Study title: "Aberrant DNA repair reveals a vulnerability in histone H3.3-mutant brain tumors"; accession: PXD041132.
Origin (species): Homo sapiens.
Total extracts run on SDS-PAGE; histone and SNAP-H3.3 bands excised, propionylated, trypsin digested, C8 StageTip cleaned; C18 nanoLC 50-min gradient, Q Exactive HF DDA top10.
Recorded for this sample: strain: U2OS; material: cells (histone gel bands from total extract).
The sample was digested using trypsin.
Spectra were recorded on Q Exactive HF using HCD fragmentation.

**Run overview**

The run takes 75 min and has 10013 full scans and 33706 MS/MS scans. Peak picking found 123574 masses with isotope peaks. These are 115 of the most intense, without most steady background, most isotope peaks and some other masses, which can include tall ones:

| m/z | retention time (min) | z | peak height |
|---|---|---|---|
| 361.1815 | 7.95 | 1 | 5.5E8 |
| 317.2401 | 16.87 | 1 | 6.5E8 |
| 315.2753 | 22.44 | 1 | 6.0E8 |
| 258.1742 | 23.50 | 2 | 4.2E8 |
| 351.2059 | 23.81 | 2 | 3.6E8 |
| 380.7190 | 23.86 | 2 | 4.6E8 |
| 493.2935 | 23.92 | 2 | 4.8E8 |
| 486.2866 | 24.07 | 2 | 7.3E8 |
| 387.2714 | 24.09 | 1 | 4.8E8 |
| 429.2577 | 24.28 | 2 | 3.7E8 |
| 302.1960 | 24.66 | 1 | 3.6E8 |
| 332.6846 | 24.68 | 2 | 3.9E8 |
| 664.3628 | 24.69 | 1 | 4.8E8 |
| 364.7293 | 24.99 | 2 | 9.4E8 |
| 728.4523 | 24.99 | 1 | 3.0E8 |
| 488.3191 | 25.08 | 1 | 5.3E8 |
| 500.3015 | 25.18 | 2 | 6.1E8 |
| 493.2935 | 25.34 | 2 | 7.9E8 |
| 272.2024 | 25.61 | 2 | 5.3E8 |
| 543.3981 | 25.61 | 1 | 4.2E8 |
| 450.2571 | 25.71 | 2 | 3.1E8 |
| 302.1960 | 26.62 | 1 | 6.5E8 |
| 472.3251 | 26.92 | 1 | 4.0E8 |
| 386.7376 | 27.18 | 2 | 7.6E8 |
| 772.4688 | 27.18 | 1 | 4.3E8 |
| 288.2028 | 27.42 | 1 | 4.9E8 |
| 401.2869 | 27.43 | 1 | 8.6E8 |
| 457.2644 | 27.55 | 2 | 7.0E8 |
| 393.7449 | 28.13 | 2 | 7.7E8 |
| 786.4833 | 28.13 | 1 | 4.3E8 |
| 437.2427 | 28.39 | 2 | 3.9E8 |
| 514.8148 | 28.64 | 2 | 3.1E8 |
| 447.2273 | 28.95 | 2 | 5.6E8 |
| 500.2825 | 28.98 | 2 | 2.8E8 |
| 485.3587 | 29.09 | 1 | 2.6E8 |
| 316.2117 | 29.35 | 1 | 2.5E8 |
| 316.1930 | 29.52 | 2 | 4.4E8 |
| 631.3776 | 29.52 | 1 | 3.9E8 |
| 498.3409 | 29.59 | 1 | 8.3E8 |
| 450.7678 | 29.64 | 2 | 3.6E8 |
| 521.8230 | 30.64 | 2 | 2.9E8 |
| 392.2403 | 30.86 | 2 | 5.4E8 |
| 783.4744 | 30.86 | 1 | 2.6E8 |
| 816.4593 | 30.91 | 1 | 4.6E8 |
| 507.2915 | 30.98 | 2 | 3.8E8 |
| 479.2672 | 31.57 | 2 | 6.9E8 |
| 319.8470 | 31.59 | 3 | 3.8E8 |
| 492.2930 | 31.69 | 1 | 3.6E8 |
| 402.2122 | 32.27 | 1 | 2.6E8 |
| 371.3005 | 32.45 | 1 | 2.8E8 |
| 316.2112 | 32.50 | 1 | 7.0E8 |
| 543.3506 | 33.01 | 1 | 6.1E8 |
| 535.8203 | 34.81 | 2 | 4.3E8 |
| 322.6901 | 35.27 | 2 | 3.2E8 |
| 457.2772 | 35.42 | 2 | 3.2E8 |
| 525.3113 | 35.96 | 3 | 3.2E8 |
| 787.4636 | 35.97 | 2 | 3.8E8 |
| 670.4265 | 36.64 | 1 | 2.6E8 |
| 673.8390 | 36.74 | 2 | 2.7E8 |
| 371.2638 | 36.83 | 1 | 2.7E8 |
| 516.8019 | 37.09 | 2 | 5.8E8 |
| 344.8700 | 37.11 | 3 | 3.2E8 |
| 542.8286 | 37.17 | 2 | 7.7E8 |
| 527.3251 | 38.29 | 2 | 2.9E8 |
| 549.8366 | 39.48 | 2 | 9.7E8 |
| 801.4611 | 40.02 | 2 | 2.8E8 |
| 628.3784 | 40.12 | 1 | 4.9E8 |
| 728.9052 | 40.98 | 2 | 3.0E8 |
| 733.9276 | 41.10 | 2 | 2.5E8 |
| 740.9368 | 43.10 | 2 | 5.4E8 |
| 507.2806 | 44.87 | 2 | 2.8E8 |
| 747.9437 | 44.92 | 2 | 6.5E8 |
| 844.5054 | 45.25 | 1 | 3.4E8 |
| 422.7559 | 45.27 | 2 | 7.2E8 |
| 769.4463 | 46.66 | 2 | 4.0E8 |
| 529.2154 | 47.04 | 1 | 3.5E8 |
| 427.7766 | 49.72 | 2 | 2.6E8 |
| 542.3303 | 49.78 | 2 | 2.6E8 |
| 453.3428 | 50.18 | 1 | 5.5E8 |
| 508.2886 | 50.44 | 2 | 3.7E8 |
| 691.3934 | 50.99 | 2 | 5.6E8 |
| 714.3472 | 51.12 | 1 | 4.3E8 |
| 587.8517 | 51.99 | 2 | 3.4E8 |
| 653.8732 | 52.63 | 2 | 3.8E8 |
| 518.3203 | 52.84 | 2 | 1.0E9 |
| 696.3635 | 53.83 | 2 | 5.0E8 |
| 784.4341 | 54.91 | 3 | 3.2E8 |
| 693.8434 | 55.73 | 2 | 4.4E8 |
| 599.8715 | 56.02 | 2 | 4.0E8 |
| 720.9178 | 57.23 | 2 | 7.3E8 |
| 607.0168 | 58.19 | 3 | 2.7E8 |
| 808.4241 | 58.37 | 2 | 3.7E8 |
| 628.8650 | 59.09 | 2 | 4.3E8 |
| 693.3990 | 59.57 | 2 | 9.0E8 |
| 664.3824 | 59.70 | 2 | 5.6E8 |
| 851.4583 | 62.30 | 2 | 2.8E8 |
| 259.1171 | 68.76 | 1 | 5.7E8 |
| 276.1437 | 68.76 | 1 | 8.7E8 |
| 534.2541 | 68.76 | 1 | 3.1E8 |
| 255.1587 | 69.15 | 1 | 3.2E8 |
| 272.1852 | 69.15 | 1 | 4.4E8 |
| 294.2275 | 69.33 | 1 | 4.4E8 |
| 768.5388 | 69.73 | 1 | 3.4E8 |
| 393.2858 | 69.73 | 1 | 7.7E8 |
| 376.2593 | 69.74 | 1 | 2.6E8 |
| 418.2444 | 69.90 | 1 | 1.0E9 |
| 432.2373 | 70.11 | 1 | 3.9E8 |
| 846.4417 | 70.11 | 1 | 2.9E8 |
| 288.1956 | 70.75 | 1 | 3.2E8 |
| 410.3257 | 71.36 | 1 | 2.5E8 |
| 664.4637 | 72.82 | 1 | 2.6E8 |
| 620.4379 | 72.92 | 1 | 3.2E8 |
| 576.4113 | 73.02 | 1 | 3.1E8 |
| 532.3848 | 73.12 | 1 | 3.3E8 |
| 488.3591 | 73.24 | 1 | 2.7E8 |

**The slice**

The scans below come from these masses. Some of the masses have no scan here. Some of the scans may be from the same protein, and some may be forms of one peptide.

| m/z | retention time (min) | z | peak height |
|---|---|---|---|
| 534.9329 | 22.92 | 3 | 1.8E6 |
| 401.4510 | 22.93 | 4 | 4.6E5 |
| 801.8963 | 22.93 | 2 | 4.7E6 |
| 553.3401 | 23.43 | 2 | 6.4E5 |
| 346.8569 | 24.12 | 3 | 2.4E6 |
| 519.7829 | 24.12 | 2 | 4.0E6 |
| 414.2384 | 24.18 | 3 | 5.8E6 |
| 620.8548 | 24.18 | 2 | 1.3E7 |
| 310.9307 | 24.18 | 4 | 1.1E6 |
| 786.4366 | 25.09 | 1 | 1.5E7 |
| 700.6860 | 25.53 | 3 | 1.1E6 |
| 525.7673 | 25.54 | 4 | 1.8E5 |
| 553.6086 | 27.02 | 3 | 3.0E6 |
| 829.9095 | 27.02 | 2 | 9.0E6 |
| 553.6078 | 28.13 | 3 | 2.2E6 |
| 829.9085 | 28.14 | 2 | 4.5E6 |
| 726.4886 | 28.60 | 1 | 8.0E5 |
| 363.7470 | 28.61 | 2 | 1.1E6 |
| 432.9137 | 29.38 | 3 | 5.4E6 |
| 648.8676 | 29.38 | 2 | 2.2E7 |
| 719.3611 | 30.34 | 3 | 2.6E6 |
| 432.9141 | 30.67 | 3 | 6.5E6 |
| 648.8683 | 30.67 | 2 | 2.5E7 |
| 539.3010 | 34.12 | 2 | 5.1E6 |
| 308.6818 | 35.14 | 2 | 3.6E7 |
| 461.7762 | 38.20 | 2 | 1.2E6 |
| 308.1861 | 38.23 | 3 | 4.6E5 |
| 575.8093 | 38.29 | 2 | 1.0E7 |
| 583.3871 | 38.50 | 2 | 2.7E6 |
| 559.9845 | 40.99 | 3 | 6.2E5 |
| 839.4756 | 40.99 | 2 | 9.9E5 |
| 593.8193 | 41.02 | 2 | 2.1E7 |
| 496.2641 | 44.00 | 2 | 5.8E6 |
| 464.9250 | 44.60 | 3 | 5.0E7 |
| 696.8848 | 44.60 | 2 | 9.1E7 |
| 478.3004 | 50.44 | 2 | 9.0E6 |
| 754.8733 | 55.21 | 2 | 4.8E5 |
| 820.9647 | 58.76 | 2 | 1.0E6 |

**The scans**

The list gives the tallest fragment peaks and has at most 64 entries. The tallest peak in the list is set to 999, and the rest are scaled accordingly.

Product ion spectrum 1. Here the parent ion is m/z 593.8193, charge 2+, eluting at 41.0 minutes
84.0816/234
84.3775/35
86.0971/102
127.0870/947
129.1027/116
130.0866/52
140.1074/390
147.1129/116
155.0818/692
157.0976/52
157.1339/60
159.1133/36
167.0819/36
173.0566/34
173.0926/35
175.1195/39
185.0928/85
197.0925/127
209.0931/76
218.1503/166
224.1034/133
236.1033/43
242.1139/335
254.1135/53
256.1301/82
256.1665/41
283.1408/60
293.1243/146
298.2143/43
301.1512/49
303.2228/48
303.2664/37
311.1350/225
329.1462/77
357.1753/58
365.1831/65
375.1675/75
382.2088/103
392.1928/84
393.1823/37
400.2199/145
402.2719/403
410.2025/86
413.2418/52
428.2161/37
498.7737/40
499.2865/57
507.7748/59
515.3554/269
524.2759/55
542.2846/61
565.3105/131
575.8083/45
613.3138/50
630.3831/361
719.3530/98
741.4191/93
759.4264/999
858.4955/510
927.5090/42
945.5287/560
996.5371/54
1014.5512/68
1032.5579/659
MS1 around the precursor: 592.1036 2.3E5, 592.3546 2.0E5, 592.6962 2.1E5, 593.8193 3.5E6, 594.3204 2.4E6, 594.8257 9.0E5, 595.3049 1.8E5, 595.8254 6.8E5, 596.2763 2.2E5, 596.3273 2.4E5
Assignments: 759.4264: y6, 127.0870: a2, 155.0818: b2, 1032.5579: y9, 945.5287: y8, 858.4955: y7, 402.2719: y3, 630.3831: y5, 242.1139: b3, 515.3554: y4, 84.0816: immonium K-NH3, 311.1350: b4-H2O, 218.1503: y2, 400.2199: a5, 224.1034: b3-H2O, 565.3105: y10++, 129.1027: y1-H2O, 147.1129: y1, 86.0971: immonium L/I, 741.4191: y6-H2O, 410.2025: b5-H2O, 185.0928: internal-PS, 329.1462: b4, 1014.5512: y9-H2O, 542.2846: internal-EDIK(+56.03), 507.7748: y9-H2O++, 413.2418: internal-DIK(+56.03), 130.0866: y1-NH3, 157.0976: internal-PS-CO, 301.1512: a4, 298.2143: internal-IK(+56.03), 927.5090: y8-H2O, 256.1665: internal-K(+56.03)A, 428.2161: b5, 167.0819: internal-PS-H2O
Suggested sequence: GPSSVEDIK(+56.03)AK (good, 90%)
From: Nucleophosmin (NPM1, P06748)

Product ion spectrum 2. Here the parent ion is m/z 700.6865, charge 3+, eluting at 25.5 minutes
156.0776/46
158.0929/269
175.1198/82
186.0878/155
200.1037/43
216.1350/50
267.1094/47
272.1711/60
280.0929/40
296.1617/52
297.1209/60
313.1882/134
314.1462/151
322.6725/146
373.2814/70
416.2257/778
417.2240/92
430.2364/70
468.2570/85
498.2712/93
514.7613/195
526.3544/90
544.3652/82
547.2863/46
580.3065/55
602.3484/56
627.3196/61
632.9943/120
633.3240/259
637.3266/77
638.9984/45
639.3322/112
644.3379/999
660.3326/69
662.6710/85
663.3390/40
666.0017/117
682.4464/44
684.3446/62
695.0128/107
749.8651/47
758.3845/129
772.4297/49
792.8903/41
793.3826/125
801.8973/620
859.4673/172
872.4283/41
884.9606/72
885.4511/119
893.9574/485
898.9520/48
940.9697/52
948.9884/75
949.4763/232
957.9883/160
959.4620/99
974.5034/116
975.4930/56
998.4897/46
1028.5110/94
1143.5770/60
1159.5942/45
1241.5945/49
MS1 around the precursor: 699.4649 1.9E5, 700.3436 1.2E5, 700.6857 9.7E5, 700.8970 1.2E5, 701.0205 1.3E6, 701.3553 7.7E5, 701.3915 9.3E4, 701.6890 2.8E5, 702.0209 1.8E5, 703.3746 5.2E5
Assignments: 644.3379: y6, 801.8973: y15++, 893.9574: y16++, 158.0929: a2, 949.4763: y17-NH3++, 859.4673: y8, 957.9883: y17++, 186.0878: b2, 314.1462: b3, 322.6725: y6++, 313.1882: internal-QK(+56.03), 758.3845: y14++, 793.3826: y15-NH3++, 885.4511: y16-NH3++, 974.5034: y9, 695.0128: parent-NH3+++, 498.2712: b4, 662.6710: y18+++, 175.1198: y1, 637.3266: y12++, 948.9884: y17-H2O++, 884.9606: y16-H2O++, 430.2364: y8++, 627.3196: y6-NH3, 272.1711: y2, 297.1209: b3-NH3, 580.3065: y11++, 216.1350: internal-SK, 1241.5945: b11, 772.4297: y7, 749.8651: y14-NH3++, 547.2863: y5, 638.9984: y17+++, 1159.5942: y11, 200.1037: internal-AQ, 792.8903: y15-H2O++
Suggested sequence: NAQK(+56.03)SNQNGKDSKPSSTPR (good, 90%)
From: Nucleophosmin (NPM1, P06748)

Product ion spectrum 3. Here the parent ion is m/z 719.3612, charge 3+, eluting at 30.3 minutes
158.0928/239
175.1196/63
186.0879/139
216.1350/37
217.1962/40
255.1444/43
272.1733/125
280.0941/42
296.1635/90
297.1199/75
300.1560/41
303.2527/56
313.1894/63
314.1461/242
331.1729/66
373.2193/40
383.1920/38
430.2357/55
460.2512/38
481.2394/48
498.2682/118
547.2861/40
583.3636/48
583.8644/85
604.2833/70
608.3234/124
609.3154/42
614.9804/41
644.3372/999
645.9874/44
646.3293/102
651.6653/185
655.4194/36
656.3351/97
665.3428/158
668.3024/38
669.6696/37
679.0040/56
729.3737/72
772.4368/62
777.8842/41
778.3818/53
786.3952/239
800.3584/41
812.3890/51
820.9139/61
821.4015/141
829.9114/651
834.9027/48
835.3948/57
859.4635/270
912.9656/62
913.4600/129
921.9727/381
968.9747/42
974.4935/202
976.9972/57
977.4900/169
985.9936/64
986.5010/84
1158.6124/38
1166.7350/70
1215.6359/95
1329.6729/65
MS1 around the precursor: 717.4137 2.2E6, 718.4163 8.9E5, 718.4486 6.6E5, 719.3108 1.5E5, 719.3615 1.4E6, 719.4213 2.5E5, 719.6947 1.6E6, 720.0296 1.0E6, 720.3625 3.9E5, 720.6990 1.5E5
Against scan 2, the neutral mass is about 56.02 Da heavier. Shared peaks include scan 2's y1, y2, y5, y6, y7, y8, y8++ and y9. Moved by the same mass, divided by the ion's charge: scan 2's y11 to 1215.6359, y11++ to 608.3234, y12++ to 665.3428, y14++ to 786.3952, y15++ to 829.9114.
Assignments: 644.3372: y6, 829.9114: y15++, 921.9727: y16++, 859.4635: y8, 314.1461: b3, 786.3952: y14++, 158.0928: a2, 974.4935: y9, 977.4900: y17-NH3++, 665.3428: y12++, 821.4015: y15-NH3++, 186.0879: b2, 913.4600: y16-NH3++, 272.1733: y2, 608.3234: y11++, 498.2682: b4, 656.3351: y12-H2O++, 1215.6359: y11, 986.5010: y17++ iso1, 297.1199: b3-NH3, 729.3737: y13++, 1329.6729: y12, 985.9936: y17++, 313.1894: internal-QK(+56.03), 175.1196: y1, 912.9656: y16-H2O++, 772.4368: y7, 820.9139: y15-H2O++, 976.9972: y17-H2O++, 430.2357: y8++, 778.3818: y14-NH3++ iso1, 481.2394: b4-NH3, 255.1444: y2-NH3, 300.1560: internal-K(+56.03)D, 614.9804: y16+++, 777.8842: y14-NH3++, 547.2861: y5, 373.2193: y3, 460.2512: y4, 1158.6124: y10, 216.1350: internal-SK
Suggested sequence: NAQK(+56.03)SNQNGK(+56.03)DSKPSSTPR (good, 90%)
From: Nucleophosmin (NPM1, P06748)

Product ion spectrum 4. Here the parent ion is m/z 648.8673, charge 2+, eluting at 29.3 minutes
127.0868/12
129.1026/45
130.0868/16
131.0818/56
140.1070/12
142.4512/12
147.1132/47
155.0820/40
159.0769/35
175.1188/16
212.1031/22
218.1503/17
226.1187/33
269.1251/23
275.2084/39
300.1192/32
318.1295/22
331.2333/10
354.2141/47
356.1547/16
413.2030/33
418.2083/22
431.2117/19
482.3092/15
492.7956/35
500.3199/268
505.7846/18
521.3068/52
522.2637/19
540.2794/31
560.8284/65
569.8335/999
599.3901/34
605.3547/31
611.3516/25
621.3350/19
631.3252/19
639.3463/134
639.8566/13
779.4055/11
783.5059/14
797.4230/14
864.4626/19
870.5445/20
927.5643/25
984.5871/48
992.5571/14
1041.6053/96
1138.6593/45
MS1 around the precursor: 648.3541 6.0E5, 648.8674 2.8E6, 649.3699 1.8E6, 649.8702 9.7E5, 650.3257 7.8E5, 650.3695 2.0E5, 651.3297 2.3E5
Assignments: 569.8335: y11++, 500.3199: y4, 1041.6053: y10, 560.8284: y11-H2O++, 131.0818: a2, 521.3068: y10++, 984.5871: y9, 354.2141: internal-PQK, 147.1132: y1, 129.1026: y1-H2O, 1138.6593: y11, 155.0820: internal-PG, 275.2084: y2, 159.0769: b2, 492.7956: y9++, 599.3901: y5, 226.1187: internal-PQ, 540.2794: internal-PGGGSK(+56.03), 605.3547: y12++, 927.5643: y8, 269.1251: internal-PGGG, 212.1031: internal-PGG, 870.5445: y7, 356.1547: internal-PGGGS, 130.0868: y1-NH3, 482.3092: y4-H2O, 797.4230: b9, 783.5059: y6, 127.0868: internal-PG-CO, 779.4055: b9-H2O
Suggested sequence: SAPGGGSK(+56.03)VPQKK (good, 90%)
From: Nucleophosmin (NPM1, P06748)

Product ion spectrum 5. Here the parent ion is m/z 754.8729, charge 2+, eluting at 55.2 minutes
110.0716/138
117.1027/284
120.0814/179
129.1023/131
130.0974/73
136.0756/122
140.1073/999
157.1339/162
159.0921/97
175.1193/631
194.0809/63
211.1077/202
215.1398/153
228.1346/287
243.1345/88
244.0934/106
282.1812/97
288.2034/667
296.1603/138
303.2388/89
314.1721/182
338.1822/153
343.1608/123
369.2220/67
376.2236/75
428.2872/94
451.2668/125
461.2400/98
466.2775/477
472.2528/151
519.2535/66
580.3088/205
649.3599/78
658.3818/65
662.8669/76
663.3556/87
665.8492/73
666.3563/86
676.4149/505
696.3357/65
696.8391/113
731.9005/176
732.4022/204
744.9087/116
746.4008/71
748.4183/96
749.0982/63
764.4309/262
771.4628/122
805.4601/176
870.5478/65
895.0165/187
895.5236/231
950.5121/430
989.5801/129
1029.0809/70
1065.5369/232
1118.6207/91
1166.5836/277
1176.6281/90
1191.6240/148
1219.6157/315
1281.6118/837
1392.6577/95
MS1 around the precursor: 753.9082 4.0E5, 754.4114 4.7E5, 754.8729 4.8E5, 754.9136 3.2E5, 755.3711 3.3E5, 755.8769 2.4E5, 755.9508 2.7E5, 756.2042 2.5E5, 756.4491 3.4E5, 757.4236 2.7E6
Assignments: 1281.6118: y9, 175.1193: y1, 950.5121: y6, 228.1346: b2, 1166.5836: y8, 764.4309: y5, 1065.5369: y7, 580.3088: y4, 211.1077: b2-NH3, 338.1822: y2, 451.2668: y3, 343.1608: b3, 136.0756: immonium Y, 159.0921: immonium W, 696.3357: y10-H2O++
Suggested sequence: VQDTDWK(+56.03)ELYR (good, 90%)
From: F-box only protein 7 (FBXO7, Q9Y3I1)

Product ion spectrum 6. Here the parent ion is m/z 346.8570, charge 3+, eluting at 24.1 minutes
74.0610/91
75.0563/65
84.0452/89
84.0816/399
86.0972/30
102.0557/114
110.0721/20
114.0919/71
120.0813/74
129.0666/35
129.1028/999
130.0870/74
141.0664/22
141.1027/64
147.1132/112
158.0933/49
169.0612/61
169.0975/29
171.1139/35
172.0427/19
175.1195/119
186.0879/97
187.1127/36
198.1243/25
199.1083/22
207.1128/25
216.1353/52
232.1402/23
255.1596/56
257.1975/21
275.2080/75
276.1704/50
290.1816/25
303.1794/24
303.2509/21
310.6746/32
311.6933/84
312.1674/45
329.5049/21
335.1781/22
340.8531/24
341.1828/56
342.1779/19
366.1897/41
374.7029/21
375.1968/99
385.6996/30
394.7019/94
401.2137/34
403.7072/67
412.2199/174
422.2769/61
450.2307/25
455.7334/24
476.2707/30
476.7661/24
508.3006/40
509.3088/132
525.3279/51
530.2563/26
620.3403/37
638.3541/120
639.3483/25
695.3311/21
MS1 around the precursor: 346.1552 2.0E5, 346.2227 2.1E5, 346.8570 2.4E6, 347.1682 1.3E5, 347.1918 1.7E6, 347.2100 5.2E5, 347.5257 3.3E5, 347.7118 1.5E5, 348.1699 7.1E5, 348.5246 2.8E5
Assignments: 129.1028: y1-H2O, 84.0816: immonium K-NH3, 412.2199: y7++, 509.3088: y4, 638.3541: y5, 102.0557: immonium E, 147.1132: y1, 375.1968: y6-NH3++, 74.0610: y1++, 84.0452: immonium E-H2O, 275.2080: y2, 120.0813: immonium F, 130.0870: y1-NH3, 403.7072: y7-NH3++, 422.2769: y3, 341.1828: parent-NH3+++, 255.1596: y4++, 216.1353: b2, 620.3403: y5-H2O, 401.2137: b4, 310.6746: y5-H2O++, 476.2707: y8++, 530.2563: b5, 198.1243: b2-H2O, 340.8531: parent-H2O+++, 199.1083: b2-NH3, 257.1975: y2-H2O, 374.7029: y6-H2O++
Suggested sequence: SKGQESFKK (firm, 99%)
From: Nucleophosmin (NPM1, P06748)

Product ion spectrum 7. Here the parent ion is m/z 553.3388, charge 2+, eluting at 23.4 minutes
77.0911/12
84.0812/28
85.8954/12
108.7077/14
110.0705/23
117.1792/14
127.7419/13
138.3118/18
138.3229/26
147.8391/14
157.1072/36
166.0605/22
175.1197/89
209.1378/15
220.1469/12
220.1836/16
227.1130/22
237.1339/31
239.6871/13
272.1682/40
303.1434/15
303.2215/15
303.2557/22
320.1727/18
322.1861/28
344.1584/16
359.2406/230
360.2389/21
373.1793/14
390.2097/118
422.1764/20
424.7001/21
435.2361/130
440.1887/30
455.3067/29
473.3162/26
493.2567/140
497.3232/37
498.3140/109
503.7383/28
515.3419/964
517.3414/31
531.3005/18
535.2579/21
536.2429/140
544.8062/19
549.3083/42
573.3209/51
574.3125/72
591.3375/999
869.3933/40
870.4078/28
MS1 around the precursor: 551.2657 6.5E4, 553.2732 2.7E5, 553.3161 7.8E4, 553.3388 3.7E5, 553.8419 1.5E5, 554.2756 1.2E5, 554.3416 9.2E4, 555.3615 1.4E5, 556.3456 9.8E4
Assignments: no assignments
Suggested sequence: not identified

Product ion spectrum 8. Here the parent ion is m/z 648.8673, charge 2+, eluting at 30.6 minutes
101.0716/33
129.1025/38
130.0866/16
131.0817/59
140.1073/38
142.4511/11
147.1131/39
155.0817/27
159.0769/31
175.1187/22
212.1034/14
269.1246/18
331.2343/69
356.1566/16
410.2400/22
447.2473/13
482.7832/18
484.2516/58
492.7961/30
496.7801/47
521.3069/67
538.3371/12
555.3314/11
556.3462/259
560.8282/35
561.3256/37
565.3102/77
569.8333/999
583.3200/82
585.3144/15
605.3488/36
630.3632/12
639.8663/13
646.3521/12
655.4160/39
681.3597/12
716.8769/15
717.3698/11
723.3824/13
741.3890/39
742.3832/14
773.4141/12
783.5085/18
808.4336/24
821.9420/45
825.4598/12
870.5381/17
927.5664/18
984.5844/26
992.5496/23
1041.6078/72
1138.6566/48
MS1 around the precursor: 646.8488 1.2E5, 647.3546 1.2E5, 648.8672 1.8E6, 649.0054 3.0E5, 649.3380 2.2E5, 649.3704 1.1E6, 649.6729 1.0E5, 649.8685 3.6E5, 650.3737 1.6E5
The same precursor as scan 4. A modification may sit on another residue here, which would move the fragments between the two sites. Recurring here: that scan's y8, y9, y9++, y10, y10++, y11, y11++ and y12++.
Assignments: 569.8333: y11++, 556.3462: y4, 1041.6078: y10, 331.2343: y2, 521.3069: y10++, 131.0817: a2, 484.2516: internal-PGGGSK, 1138.6566: y11, 741.3890: b9, 655.4160: y5, 147.1131: y1, 129.1025: y1-H2O, 561.3256: y11-NH3++, 605.3488: y12++, 560.8282: y11-H2O++, 101.0716: immonium Q, 159.0769: b2, 492.7961: y9++, 155.0817: internal-PG, 984.5844: y9, 410.2400: internal-PQK(+56.03), 269.1246: internal-PGGG, 927.5664: y8, 783.5085: y6, 870.5381: y7, 130.0866: y1-NH3, 356.1566: internal-PGGGS, 212.1034: internal-PGG, 639.8663: parent-H2O++, 723.3824: b9-H2O, 538.3371: y4-H2O
Suggested sequence: SAPGGGSKVPQK(+56.03)K (good, 90%)
From: Nucleophosmin (NPM1, P06748)

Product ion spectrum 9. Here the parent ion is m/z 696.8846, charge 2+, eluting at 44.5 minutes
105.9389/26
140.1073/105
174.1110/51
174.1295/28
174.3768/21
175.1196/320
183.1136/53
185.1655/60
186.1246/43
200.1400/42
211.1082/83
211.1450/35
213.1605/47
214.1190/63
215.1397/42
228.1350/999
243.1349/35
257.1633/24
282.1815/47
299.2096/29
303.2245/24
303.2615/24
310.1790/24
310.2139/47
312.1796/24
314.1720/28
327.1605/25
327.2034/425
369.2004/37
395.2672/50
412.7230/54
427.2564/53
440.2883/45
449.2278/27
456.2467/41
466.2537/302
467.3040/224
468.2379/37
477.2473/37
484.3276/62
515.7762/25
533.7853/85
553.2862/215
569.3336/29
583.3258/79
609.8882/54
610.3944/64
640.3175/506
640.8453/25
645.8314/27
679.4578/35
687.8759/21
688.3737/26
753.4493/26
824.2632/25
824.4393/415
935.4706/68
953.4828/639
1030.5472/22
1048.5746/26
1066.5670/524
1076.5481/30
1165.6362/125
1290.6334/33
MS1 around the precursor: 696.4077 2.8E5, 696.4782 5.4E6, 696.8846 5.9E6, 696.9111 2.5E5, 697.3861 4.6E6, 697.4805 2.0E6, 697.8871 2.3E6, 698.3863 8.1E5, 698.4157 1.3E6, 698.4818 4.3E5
Assignments: 228.1350: b2, 953.4828: y8, 1066.5670: y9, 640.3175: y6, 327.2034: b3, 824.4393: y7, 175.1196: y1, 466.2537: y4, 553.2862: y5, 1165.6362: y10, 533.7853: y9++, 211.1082: b2-NH3, 583.3258: y10++, 935.4706: y8-H2O, 214.1190: internal-NV, 185.1655: internal-VL-CO, 412.7230: y7++, 427.2564: internal-LEK(+56.03), 213.1605: internal-VL, 440.2883: b4, 186.1246: internal-NV-CO, 200.1400: a2, 215.1397: internal-LE-CO, 456.2467: internal-NVLE, 477.2473: y8++, 369.2004: y3, 468.2379: y8-H2O++, 243.1349: internal-LE, 569.3336: b5, 299.2096: a3, 314.1720: internal-EK(+56.03), 449.2278: y4-NH3, 753.4493: b6, 688.3737: parent-NH3++, 312.1796: y2, 310.1790: b3-NH3, 687.8759: parent-H2O++
Suggested sequence: LNVLEK(+56.03)SSPGHR (good, 90%)
From: Elongation factor 1-delta (EEF1D, P29692)

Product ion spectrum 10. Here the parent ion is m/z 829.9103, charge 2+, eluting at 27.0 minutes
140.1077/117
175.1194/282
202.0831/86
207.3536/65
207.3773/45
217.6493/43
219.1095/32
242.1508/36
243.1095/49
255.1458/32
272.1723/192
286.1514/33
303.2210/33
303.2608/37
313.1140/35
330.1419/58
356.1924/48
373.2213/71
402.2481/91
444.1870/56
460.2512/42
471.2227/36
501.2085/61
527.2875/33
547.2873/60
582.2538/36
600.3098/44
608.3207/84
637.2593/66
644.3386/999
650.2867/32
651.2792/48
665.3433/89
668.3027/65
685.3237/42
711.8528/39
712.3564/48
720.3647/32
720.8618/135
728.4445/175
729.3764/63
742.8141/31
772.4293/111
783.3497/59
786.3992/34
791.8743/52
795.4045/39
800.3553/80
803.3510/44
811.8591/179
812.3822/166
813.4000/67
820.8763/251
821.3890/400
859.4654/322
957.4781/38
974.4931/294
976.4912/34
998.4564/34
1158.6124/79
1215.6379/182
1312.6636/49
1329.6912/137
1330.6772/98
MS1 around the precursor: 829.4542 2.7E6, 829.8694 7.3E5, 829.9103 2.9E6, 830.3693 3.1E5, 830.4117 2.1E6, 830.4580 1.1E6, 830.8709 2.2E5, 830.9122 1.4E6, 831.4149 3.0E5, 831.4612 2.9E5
Against scan 2, the neutral mass is about 441.23 Da lighter. Shared peaks include that scan's y1, y2, y5, y6, y7, y8 and y9. Moved by the same mass: scan 2's b11 to 800.3553 (b7 here).
Assignments: 644.3386: y6, 821.3890: parent-NH3++, 859.4654: y8, 974.4931: y9, 175.1194: y1, 272.1723: y2, 1215.6379: y11, 1329.6912: y12, 720.8618: y13-NH3++, 772.4293: y7, 665.3433: y12++, 202.0831: b2, 608.3207: y11++, 800.3553: b7, 1158.6124: y10, 373.2213: y3, 668.3027: b6-NH3, 729.3764: y13++, 501.2085: b5, 547.2873: y5, 330.1419: b3, 444.1870: b4, 243.1095: internal-NQ, 1312.6636: y12-NH3, 356.1924: y3-NH3, 460.2512: y4, 685.3237: b6, 957.4781: y9-NH3, 471.2227: internal-NGK(+56.03)D, 242.1508: internal-GK(+56.03), 313.1140: b3-NH3, 998.4564: b9-NH3, 786.3992: y14++, 255.1458: y2-NH3, 720.3647: y13-H2O++
Suggested sequence: SNQNGK(+56.03)DSKPSSTPR (good, 90%)
From: Nucleophosmin (NPM1, P06748)

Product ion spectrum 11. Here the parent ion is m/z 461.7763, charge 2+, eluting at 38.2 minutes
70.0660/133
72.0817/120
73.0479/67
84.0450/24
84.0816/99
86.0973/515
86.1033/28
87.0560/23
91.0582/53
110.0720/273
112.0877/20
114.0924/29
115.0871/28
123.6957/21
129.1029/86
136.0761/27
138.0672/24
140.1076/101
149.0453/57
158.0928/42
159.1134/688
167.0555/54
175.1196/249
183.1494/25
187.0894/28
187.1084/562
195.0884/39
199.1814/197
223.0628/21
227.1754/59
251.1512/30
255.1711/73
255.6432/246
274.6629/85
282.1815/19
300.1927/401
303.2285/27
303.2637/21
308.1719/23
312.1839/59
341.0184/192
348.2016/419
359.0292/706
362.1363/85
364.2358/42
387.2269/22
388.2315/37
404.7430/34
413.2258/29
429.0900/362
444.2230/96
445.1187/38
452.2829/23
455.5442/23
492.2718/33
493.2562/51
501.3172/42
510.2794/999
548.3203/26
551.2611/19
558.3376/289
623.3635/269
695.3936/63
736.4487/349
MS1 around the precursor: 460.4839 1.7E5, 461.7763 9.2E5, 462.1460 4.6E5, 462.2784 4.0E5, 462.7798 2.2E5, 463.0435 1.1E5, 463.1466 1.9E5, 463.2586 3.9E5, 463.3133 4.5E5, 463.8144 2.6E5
Assignments: 510.2794: y4, 159.1134: a2, 187.1084: b2, 86.0973: immonium L/I, 300.1927: b3, 736.4487: y6, 110.0720: immonium H, 623.3635: y5, 175.1196: y1, 255.6432: y4++, 199.1814: internal-LL-CO, 70.0660: immonium P, 72.0817: immonium V, 227.1754: internal-LL, 493.2562: y4-NH3, 158.0928: y1-NH3, 492.2718: y4-H2O, 413.2258: y3, 112.0877: immonium R-NH3, 282.1815: b3-H2O
Suggested sequence: SVLLPTHR (firm, 99%)
From: RNA demethylase ALKBH5 (ALKBH5, Q6P6C2)

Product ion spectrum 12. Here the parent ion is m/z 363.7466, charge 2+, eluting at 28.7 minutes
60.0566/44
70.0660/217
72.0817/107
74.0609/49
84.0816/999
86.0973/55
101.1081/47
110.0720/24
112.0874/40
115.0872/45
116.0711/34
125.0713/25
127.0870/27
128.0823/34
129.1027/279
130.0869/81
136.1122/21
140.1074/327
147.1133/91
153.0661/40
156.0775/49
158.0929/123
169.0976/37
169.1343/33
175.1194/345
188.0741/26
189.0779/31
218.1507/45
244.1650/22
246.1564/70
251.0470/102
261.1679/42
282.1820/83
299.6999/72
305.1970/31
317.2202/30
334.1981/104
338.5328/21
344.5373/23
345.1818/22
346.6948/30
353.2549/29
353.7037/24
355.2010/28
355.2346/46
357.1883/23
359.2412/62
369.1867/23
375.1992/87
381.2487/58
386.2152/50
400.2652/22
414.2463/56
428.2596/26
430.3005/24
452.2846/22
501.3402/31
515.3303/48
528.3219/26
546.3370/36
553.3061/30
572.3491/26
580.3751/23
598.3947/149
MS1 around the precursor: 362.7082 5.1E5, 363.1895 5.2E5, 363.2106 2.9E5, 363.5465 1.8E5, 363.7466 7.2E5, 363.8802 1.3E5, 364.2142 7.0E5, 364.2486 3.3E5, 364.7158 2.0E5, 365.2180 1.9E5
Assignments: 84.0816: immonium K-NH3, 129.1027: y1-H2O, 70.0660: immonium P, 598.3947: y6, 72.0817: immonium V, 147.1133: y1, 282.1820: b6-NH3++, 130.0869: y1-NH3, 299.6999: y6++, 381.2487: internal-PALV, 86.0973: immonium L/I, 101.1081: a1, 355.2346: parent-NH3++, 218.1507: y2, 501.3402: y5, 317.2202: y3, 430.3005: y4, 452.2846: internal-PALVA
Suggested sequence: KPALVAK (firm, 99%)
From: Elongation factor 1-delta (EEF1D, P29692) (or a close relative)

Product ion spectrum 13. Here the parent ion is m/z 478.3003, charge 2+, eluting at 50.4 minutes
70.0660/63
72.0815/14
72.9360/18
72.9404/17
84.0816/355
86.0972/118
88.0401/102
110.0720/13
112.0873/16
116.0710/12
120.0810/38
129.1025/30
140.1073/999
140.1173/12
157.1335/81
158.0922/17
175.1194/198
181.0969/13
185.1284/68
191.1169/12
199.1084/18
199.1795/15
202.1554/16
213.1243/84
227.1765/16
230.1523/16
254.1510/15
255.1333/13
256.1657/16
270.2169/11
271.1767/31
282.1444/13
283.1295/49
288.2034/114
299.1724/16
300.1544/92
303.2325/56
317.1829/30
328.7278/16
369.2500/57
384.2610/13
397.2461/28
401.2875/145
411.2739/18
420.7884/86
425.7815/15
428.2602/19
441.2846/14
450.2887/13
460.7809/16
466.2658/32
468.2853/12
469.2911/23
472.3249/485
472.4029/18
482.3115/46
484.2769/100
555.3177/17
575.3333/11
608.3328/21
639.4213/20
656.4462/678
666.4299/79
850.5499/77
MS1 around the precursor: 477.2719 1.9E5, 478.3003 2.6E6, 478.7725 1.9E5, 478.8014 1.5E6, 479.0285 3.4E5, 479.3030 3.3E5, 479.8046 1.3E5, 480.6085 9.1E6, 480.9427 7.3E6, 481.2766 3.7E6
Assignments: 656.4462: y6, 472.3249: y4, 175.1194: y1, 401.2875: y3, 86.0972: immonium L/I, 288.2034: y2, 88.0401: a1, 484.2769: b4, 300.1544: b2, 420.7884: y7++, 157.1335: internal-LA-CO, 185.1284: internal-LA, 369.2500: internal-K(+56.03)LA, 283.1295: b2-NH3, 466.2658: b4-H2O, 271.1767: y2-NH3, 469.2911: parent-H2O++, 639.4213: y6-NH3, 158.0922: y1-NH3, 555.3177: b5, 112.0873: immonium R-NH3, 256.1657: internal-LAA, 328.7278: y6++, 227.1765: internal-IL, 199.1795: internal-IL-CO, 282.1444: b2-H2O, 384.2610: y3-NH3
Suggested sequence: DK(+56.03)LAAILR (good, 90%)
From: Stabilin-1 (STAB1, Q9NY15)

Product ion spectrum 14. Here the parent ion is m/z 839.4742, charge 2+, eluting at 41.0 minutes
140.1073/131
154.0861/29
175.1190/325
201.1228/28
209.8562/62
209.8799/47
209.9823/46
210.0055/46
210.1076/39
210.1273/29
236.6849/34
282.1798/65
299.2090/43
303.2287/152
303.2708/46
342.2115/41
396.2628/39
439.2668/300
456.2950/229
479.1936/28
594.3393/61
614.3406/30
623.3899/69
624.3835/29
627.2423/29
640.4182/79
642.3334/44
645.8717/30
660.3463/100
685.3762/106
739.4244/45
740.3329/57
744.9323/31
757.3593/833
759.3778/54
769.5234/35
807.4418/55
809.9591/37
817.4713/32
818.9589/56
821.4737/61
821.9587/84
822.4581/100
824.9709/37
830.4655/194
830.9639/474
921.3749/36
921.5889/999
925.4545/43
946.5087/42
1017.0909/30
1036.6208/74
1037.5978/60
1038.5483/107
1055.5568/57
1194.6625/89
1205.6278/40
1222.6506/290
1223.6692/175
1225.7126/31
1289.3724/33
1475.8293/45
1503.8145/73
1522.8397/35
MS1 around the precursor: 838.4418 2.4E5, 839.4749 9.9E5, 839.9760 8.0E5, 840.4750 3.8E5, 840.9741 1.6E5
Assignments: 921.5889: y7, 757.3593: b7, 830.9639: parent-NH3++, 175.1190: y1, 439.2668: y3-NH3, 1222.6506: b11, 456.2950: y3, 830.4655: parent-H2O++, 1038.5483: b10, 660.3463: b12++, 1194.6625: a11, 640.4182: y4, 1036.6208: y8, 1503.8145: b13, 623.3899: y4-NH3, 282.1798: internal-K(+56.03)P, 740.3329: b7-NH3, 739.4244: y12++, 1475.8293: a13, 642.3334: b6, 925.4545: b9, 342.2115: y2-NH3, 1205.6278: b11-NH3, 614.3406: a6, 201.1228: b2
Suggested sequence: LSGNNRDPALK(+56.03)PK(+56.03)R (good, 90%)
From: RNA demethylase ALKBH5 (ALKBH5, Q6P6C2)

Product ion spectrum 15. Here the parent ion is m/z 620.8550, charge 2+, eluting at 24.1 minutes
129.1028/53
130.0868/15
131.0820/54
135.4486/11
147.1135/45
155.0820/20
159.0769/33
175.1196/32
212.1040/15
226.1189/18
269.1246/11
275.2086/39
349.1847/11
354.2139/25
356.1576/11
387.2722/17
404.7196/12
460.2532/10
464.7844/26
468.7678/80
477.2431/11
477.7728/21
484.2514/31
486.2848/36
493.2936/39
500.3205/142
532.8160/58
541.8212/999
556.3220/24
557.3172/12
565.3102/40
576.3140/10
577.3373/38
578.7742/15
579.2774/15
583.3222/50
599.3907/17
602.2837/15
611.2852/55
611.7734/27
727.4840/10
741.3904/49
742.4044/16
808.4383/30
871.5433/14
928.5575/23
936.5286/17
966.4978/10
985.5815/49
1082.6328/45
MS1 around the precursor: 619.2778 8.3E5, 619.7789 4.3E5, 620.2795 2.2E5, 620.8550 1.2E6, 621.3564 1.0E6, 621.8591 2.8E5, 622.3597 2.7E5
Relative to scan 4, this peptide measures about 56.02 Da lighter. The peaks in common include scan 4's b2, y1, y2, y4 and y5. Moved by the same mass, divided by the ion's charge: scan 4's b9 to 741.3904, y6 to 727.4840, y8 to 871.5433, y9 to 928.5575, y9++ to 464.7844.
Assignments: 541.8212: y11++, 500.3205: y4, 532.8160: y11-H2O++, 131.0820: a2, 129.1028: y1-H2O, 741.3904: b9, 985.5815: y10, 1082.6328: y11, 147.1135: y1, 275.2086: y2, 493.2936: y10++, 577.3373: y12++, 159.0769: b2, 484.2514: internal-PGGGSK, 464.7844: y9++, 354.2139: internal-PQK, 928.5575: y9, 155.0820: internal-PG, 226.1189: internal-PQ, 599.3907: y5, 212.1040: internal-PGG, 130.0868: y1-NH3, 871.5433: y8, 269.1246: internal-PGGG, 356.1576: internal-PGGGS, 727.4840: y6, 966.4978: b11
Suggested sequence: SAPGGGSKVPQKK (firm, 99%)
From: Nucleophosmin (NPM1, P06748)

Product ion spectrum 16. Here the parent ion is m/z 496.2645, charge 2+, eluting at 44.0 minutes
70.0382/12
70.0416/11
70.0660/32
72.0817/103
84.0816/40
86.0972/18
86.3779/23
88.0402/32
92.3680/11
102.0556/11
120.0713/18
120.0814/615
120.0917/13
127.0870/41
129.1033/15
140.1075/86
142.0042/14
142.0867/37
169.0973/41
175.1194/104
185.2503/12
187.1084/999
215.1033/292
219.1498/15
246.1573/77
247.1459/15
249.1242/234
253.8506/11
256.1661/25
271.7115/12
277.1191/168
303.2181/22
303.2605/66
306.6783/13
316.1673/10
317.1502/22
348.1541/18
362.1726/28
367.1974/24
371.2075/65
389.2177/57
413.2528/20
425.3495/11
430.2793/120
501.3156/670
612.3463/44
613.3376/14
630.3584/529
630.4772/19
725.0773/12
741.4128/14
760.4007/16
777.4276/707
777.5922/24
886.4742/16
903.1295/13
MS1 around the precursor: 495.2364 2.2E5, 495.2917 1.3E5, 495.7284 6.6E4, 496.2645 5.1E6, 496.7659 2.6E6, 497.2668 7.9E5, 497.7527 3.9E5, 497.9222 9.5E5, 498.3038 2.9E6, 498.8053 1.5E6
Assignments: 187.1084: a2, 777.4276: y6, 501.3156: y4, 120.0814: immonium F, 630.3584: y5, 215.1033: b2, 249.1242: internal-FE-CO, 277.1191: internal-FE, 430.2793: y3, 175.1194: y1, 72.0817: immonium V, 246.1573: y2, 389.2177: y6++, 612.3463: y5-H2O, 88.0402: a1, 362.1726: b3, 256.1661: internal-AK(+56.03), 413.2528: y3-NH3, 348.1541: internal-FEA, 760.4007: y6-NH3, 219.1498: internal-VF-CO, 247.1459: internal-VF, 613.3376: y5-NH3, 306.6783: y5-H2O++, 102.0556: immonium E
Suggested sequence: DVFEAK(+56.03)AR (good, 90%)
From: Inosine-5'-monophosphate dehydrogenase 2 (IMPDH2, P12268)

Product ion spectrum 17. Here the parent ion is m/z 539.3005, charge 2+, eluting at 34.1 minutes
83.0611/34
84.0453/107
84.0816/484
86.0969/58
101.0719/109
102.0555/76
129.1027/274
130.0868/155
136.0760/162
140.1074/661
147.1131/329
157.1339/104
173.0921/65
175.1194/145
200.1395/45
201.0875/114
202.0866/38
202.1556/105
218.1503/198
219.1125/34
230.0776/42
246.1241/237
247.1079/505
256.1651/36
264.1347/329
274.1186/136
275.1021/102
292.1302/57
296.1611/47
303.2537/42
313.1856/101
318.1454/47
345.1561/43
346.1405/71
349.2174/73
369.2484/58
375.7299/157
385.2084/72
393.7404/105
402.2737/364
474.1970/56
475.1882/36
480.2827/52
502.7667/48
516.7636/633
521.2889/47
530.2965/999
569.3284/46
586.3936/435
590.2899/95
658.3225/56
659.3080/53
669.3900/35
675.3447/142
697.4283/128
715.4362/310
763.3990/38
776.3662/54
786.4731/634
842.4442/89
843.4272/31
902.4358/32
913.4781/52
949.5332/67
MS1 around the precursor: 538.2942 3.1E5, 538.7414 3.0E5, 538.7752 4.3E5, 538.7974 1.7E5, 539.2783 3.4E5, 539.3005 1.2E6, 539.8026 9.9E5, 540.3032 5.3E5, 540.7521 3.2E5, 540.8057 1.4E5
Assignments: 530.2965: parent-H2O++, 786.4731: y6, 84.0816: immonium K-NH3, 586.3936: y4, 402.2737: y3, 264.1347: a2, 147.1131: y1, 715.4362: y5, 129.1027: y1-H2O, 218.1503: y2, 136.0760: immonium Y, 130.0868: y1-NH3, 274.1186: b2-H2O, 697.4283: y5-H2O, 201.0875: internal-AE, 101.0719: a1, 84.0453: immonium E-H2O, 393.7404: y6++, 275.1021: b2-NH3, 842.4442: b6-H2O, 102.0555: immonium E, 349.2174: y5-H2O++, 385.2084: internal-AEK(+56.03), 346.1405: b3-NH3, 949.5332: y7, 173.0921: internal-AE-CO, 369.2484: internal-K(+56.03)K(+56.03), 292.1302: b2, 658.3225: b5-H2O, 474.1970: b4-H2O, 659.3080: b5-NH3, 913.4781: b7-H2O, 569.3284: internal-AEK(+56.03)K(+56.03), 200.1395: y2-H2O, 345.1561: b3-H2O, 475.1882: b4-NH3, 256.1651: internal-K(+56.03)A, 843.4272: b6-NH3
Suggested sequence: QYAEK(+56.03)K(+56.03)AK (good, 90%)
From: Elongation factor 1-delta (EEF1D, P29692)

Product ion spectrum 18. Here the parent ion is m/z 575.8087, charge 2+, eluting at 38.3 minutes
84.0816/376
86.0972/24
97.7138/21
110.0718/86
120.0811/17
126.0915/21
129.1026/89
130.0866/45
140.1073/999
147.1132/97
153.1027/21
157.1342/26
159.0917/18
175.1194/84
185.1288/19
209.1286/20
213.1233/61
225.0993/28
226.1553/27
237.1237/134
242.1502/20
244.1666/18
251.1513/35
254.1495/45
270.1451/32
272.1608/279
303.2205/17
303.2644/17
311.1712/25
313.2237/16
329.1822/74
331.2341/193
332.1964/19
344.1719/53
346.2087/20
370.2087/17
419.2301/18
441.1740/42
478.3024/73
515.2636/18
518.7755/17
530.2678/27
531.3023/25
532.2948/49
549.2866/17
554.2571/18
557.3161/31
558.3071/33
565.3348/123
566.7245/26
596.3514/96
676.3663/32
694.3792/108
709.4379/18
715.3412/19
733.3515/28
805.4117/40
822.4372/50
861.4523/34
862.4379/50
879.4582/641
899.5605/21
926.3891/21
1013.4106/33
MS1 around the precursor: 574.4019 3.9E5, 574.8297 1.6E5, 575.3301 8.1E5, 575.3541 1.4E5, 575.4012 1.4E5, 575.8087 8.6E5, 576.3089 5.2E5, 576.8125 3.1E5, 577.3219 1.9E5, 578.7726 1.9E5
Assignments: 879.4582: y7, 84.0816: immonium K-NH3, 272.1608: b2, 331.2341: y2, 565.3348: y4, 694.3792: y5, 147.1132: y1, 129.1026: y1-H2O, 329.1822: b3, 478.3024: y3, 822.4372: y6, 862.4379: y7-NH3, 532.2948: y8++, 254.1495: b2-H2O, 130.0866: y1-NH3, 805.4117: y6-NH3, 861.4523: y7-H2O, 676.3663: y5-H2O, 311.1712: b3-H2O, 242.1502: internal-K(+56.03)G, 332.1964: internal-FK(+56.03), 419.2301: internal-SFK(+56.03), 244.1666: a2, 370.2087: internal-K(+56.03)GQ, 120.0811: immonium F, 313.2237: y2-H2O
Suggested sequence: SK(+56.03)GQESFK(+56.03)K (good, 90%)
From: Nucleophosmin (NPM1, P06748)

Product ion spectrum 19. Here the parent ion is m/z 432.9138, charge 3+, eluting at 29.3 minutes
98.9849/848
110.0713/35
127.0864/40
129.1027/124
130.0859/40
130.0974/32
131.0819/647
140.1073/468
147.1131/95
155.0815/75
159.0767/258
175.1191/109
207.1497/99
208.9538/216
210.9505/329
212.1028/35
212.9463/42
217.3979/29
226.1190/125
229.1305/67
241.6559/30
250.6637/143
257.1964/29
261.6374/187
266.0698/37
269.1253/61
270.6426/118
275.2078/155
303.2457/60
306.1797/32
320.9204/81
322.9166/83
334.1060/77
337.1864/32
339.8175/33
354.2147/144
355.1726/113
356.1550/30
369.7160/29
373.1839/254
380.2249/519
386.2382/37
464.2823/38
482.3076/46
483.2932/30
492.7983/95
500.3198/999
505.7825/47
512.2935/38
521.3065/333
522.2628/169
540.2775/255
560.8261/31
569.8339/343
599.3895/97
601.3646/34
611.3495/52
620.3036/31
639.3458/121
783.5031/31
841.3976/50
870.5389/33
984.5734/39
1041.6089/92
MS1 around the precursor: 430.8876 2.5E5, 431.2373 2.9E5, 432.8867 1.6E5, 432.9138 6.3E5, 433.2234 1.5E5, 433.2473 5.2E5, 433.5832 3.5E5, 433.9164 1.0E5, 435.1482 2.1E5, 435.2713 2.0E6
The same neutral mass as scan 4, at another charge and at about the same time. Recurring here: that scan's y4, y5, y6, y7, y9++, y10, y10++ and y11++.
Assignments: 500.3198: y4, 131.0819: a2, 380.2249: y11+++, 569.8339: y11++, 521.3065: y10++, 159.0767: b2, 540.2775: internal-PGGGSK(+56.03), 275.2078: y2, 354.2147: internal-PQK, 250.6637: y4++, 226.1190: internal-APG, 129.1027: y1-H2O, 599.3895: y5, 492.7983: y9++, 147.1131: y1, 1041.6089: y10, 269.1253: internal-PGGG, 482.3076: y4-H2O, 130.0859: y1-NH3, 464.2823: y8++, 386.2382: y3-NH3, 212.1028: internal-PGG, 870.5389: y7, 560.8261: y11-H2O++, 783.5031: y6, 356.1550: internal-PGGGS, 483.2932: y4-NH3, 257.1964: y2-H2O
Suggested sequence: SAPGGGSK(+56.03)VPQKK (good, 90%)
From: Nucleophosmin (NPM1, P06748)

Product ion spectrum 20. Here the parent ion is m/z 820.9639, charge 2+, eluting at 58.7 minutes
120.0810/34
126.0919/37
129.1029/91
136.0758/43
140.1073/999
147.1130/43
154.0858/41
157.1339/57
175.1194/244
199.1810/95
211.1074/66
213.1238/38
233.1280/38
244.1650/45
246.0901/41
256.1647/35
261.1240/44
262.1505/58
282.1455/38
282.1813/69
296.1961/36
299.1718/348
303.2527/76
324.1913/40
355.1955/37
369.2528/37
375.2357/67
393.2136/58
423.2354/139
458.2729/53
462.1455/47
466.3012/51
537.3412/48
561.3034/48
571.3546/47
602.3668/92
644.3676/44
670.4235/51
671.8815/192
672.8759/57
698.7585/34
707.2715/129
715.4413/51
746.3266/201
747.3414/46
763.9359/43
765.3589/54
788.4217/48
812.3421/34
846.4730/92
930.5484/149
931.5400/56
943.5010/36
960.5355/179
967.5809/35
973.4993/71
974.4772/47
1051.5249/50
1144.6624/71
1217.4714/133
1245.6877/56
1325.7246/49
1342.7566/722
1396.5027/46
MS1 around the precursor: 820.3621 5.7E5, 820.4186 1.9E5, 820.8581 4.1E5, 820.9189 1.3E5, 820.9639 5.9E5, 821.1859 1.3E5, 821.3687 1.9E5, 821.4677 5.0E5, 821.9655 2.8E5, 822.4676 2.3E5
Assignments: 1342.7566: y11, 299.1718: b2, 175.1194: y1, 671.8815: y11++, 960.5355: y8, 602.3668: y5, 846.4730: y7, 1144.6624: y9, 375.2357: y3, 262.1505: y2, 1245.6877: y10, 715.4413: y6, 1325.7246: y11-NH3, 763.9359: y12++, 282.1455: b2-NH3, 943.5010: y8-NH3
Suggested sequence: NK(+56.03)PTK(+56.03)NMINIISR (good, 90%)
From: Arginine--tRNA ligase, cytoplasmic (RARS1, P54136)

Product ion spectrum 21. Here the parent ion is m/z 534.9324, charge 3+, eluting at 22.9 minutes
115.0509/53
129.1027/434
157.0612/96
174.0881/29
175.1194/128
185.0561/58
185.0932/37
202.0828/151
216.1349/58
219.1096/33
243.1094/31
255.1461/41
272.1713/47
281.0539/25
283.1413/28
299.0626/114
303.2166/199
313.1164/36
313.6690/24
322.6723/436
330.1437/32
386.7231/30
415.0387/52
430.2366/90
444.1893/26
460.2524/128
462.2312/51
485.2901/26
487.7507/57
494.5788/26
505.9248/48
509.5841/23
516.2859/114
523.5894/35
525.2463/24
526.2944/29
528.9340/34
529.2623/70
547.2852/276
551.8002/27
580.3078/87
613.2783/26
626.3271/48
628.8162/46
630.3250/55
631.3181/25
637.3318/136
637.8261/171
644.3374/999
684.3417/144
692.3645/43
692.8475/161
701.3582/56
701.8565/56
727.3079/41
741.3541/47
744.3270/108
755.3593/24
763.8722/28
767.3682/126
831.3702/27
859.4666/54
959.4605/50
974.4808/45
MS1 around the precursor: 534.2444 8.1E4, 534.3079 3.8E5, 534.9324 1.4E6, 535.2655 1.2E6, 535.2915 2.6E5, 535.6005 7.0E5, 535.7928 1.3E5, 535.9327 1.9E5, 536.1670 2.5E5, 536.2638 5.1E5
Against scan 10, this peptide measures about 56.03 Da lighter. Shared peaks include that scan's b4, y1, y2, y4, y5, y6, y8 and y9. Moved by the same mass, divided by the ion's charge: scan 10's b7 to 744.3270, y11++ to 580.3078, y12++ to 637.3318, y13++ to 701.3582.
Assignments: 644.3374: y6, 322.6723: y6++, 547.2852: y5, 692.8475: y13-NH3++, 202.0828: b2, 637.3318: y12++, 460.2524: y4, 175.1194: y1, 744.3270: b7, 430.2366: y8++, 580.3078: y11++, 529.2623: parent-NH3+++, 185.0561: b2-NH3, 216.1349: internal-SK, 487.7507: y9++, 701.8565: y13++ iso1, 701.3582: y13++, 859.4666: y8, 959.4605: b9, 626.3271: y6-H2O, 505.9248: y14+++, 272.1713: y2, 628.8162: y12-NH3++, 974.4808: y9, 692.3645: y13-H2O++, 255.1461: y2-NH3, 727.3079: b7-NH3, 185.0932: internal-PS, 313.1164: b3-NH3, 528.9340: parent-H2O+++, 330.1437: b3, 243.1094: internal-NQ, 386.7231: y7++, 174.0881: a2, 551.8002: y10++, 831.3702: b8, 444.1893: b4, 313.6690: y6-H2O++
Suggested sequence: SNQNGKDSKPSSTPR (firm, 99%)
From: Nucleophosmin (NPM1, P06748)

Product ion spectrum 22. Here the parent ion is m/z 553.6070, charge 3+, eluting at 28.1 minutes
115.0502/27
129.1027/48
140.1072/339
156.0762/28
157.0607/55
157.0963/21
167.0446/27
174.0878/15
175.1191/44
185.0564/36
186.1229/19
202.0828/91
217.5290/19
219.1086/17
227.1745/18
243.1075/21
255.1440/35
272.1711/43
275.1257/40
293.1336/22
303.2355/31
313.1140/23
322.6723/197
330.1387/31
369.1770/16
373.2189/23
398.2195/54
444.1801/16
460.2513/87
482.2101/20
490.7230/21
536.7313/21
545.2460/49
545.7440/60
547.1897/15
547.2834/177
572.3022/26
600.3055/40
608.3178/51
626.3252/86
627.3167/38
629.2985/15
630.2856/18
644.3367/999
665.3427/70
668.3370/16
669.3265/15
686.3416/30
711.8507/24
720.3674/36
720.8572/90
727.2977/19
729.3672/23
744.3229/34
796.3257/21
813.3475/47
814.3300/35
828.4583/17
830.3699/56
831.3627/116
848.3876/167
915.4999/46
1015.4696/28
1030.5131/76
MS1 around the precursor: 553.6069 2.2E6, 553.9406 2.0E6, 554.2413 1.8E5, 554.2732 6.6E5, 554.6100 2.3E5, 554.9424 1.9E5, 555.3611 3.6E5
Same neutral mass as scan 10, at another charge. A modification may sit on another residue here, which would move the fragments between the two sites. Recurring here: scan 10's y2, y3, y4, y5, y6, y11++, y12++ and y13++.
Assignments: 644.3367: y6, 322.6723: y6++, 547.2834: y5, 831.3627: b8, 202.0828: b2, 720.8572: y13-NH3++, 460.2513: y4, 626.3252: y6-H2O, 1030.5131: y9, 665.3427: y12++, 608.3178: y11++, 813.3475: b8-H2O, 915.4999: y8, 175.1191: y1, 272.1711: y2, 627.3167: y6-NH3, 185.0564: b2-NH3, 720.3674: y13-H2O++, 814.3300: b8-NH3, 255.1440: y2-NH3, 744.3229: b7, 330.1387: b3, 1015.4696: b9, 729.3672: y13++, 373.2189: y3, 313.1140: b3-NH3, 243.1075: internal-NQ, 727.2977: b7-NH3, 186.1229: internal-GK, 828.4583: y7, 444.1801: b4, 629.2985: b6, 174.0878: a2
Suggested sequence: SNQNGKDSK(+56.03)PSSTPR (good, 90%)
From: Nucleophosmin (NPM1, P06748)

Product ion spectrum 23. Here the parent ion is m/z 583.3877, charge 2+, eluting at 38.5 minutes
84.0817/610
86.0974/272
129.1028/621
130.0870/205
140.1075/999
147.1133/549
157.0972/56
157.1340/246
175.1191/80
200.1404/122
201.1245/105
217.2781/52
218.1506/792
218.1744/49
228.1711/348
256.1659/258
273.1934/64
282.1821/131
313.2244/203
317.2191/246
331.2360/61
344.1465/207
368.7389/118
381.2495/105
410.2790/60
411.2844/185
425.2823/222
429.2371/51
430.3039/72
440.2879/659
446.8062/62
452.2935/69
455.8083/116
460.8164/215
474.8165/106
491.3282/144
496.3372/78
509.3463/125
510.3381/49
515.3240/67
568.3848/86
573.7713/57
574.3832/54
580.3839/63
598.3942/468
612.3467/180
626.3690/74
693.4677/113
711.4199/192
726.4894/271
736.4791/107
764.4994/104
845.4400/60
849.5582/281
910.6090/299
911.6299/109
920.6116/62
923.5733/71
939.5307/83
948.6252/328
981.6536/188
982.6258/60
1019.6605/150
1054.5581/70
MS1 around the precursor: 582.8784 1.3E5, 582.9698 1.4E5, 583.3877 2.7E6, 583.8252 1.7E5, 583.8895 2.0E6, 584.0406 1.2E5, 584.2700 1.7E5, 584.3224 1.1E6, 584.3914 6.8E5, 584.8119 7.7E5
Compared with scan 12, this peptide measures about 439.28 Da heavier. The peaks in common include that scan's y1, y2, y3, y4 and y6.
Assignments: 218.1506: y2, 440.2879: b3, 129.1028: y1-H2O, 84.0817: immonium K-NH3, 147.1133: y1, 598.3942: y6, 228.1711: a2, 948.6252: b8, 910.6090: y8, 849.5582: b7, 86.0974: immonium L/I, 726.4894: y7, 256.1659: b2, 157.1340: a1, 317.2191: y3, 425.2823: b7++, 130.0870: y1-NH3, 313.2244: internal-K(+56.03)K, 981.6536: y9, 1019.6605: b9, 491.3282: y9++, 282.1821: internal-PAL, 200.1404: y2-H2O, 368.7389: b6++, 455.8083: y8++, 736.4791: b6, 474.8165: b8++, 201.1245: y2-NH3, 381.2495: internal-PALV, 568.3848: b4, 430.3039: y4, 410.2790: internal-K(+56.03)KP, 574.3832: parent-H2O++, 510.3381: b9++
Suggested sequence: K(+56.03)AK(+56.03)KPALVAK (fair, 70%); (+56.03)-KAK(+56.03)KPALVAK (speculative, 20%)
Localization is not certain.
From: Elongation factor 1-delta (EEF1D, P29692) (or a close relative)

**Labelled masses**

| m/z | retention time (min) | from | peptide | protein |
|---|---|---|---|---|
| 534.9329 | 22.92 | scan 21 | SNQNGKDSKPSSTPR | NPM1 |
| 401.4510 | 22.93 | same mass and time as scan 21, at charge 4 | SNQNGKDSKPSSTPR | NPM1 |
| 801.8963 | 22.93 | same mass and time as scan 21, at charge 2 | SNQNGKDSKPSSTPR | NPM1 |
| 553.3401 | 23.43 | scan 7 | unknown | - |
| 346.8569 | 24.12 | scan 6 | SKGQESFKK | NPM1 |
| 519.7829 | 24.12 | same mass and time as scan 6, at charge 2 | SKGQESFKK | NPM1 |
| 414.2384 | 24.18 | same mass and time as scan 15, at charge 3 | SAPGGGSKVPQKK | NPM1 |
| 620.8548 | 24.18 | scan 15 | SAPGGGSKVPQKK | NPM1 |
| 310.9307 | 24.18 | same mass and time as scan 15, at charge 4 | SAPGGGSKVPQKK | NPM1 |
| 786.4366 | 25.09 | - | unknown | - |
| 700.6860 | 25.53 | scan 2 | NAQK(+56.03)SNQNGKDSKPSSTPR | NPM1 |
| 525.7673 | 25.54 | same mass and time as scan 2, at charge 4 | NAQK(+56.03)SNQNGKDSKPSSTPR | NPM1 |
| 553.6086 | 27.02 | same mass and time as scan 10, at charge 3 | SNQNGK(+56.03)DSKPSSTPR | NPM1 |
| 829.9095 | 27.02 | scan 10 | SNQNGK(+56.03)DSKPSSTPR | NPM1 |
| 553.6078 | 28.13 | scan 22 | SNQNGKDSK(+56.03)PSSTPR | NPM1 |
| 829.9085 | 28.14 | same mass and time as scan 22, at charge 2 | SNQNGKDSK(+56.03)PSSTPR | NPM1 |
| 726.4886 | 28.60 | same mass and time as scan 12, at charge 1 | KPALVAK | EEF1D (or a close relative) |
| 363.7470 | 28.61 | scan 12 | KPALVAK | EEF1D (or a close relative) |
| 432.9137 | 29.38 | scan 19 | SAPGGGSK(+56.03)VPQKK | NPM1 |
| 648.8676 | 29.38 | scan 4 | SAPGGGSK(+56.03)VPQKK | NPM1 |
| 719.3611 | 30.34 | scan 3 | NAQK(+56.03)SNQNGK(+56.03)DSKPSSTPR | NPM1 |
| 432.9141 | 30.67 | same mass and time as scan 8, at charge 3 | SAPGGGSKVPQK(+56.03)K | NPM1 |
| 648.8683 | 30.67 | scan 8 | SAPGGGSKVPQK(+56.03)K | NPM1 |
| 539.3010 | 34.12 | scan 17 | QYAEK(+56.03)K(+56.03)AK | EEF1D |
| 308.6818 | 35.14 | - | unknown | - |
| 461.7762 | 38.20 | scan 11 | SVLLPTHR | ALKBH5 |
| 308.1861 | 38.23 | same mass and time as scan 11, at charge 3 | SVLLPTHR | ALKBH5 |
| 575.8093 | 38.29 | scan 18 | SK(+56.03)GQESFK(+56.03)K | NPM1 |
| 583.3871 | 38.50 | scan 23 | K(+56.03)AK(+56.03)KPALVAK (site uncertain) | EEF1D (or a close relative) |
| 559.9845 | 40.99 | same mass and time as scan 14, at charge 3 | LSGNNRDPALK(+56.03)PK(+56.03)R | ALKBH5 |
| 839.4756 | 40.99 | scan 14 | LSGNNRDPALK(+56.03)PK(+56.03)R | ALKBH5 |
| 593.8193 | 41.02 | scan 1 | GPSSVEDIK(+56.03)AK | NPM1 |
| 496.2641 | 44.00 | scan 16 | DVFEAK(+56.03)AR | IMPDH2 |
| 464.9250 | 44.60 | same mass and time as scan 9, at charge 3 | LNVLEK(+56.03)SSPGHR | EEF1D |
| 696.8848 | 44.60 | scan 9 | LNVLEK(+56.03)SSPGHR | EEF1D |
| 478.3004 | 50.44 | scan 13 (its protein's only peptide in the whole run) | DK(+56.03)LAAILR | STAB1 (rests on one peptide) |
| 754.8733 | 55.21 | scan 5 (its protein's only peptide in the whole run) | VQDTDWK(+56.03)ELYR | FBXO7 (rests on one peptide) |
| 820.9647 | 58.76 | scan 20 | NK(+56.03)PTK(+56.03)NMINIISR | RARS1 |

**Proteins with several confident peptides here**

- Scans 1, 2, 3, 4, 6, 8, 10, 15, 18, 19, 21 and 22: 5 peptides of Nucleophosmin (NPM1, P06748). These scans cover residues 143-155, 203-230 and 240-250 of its 294 residues.
- Scans 9, 12, 17 and 23: 4 peptides of Elongation factor 1-delta (EEF1D, P29692). These scans cover residues 112-123 and 181-195 of its 281 residues. 2 of the peptides could also come from a close relative.
- Scans 11 and 14: 2 peptides of RNA demethylase ALKBH5 (ALKBH5, Q6P6C2). These scans cover residues 311-324 and 350-357 of its 394 residues.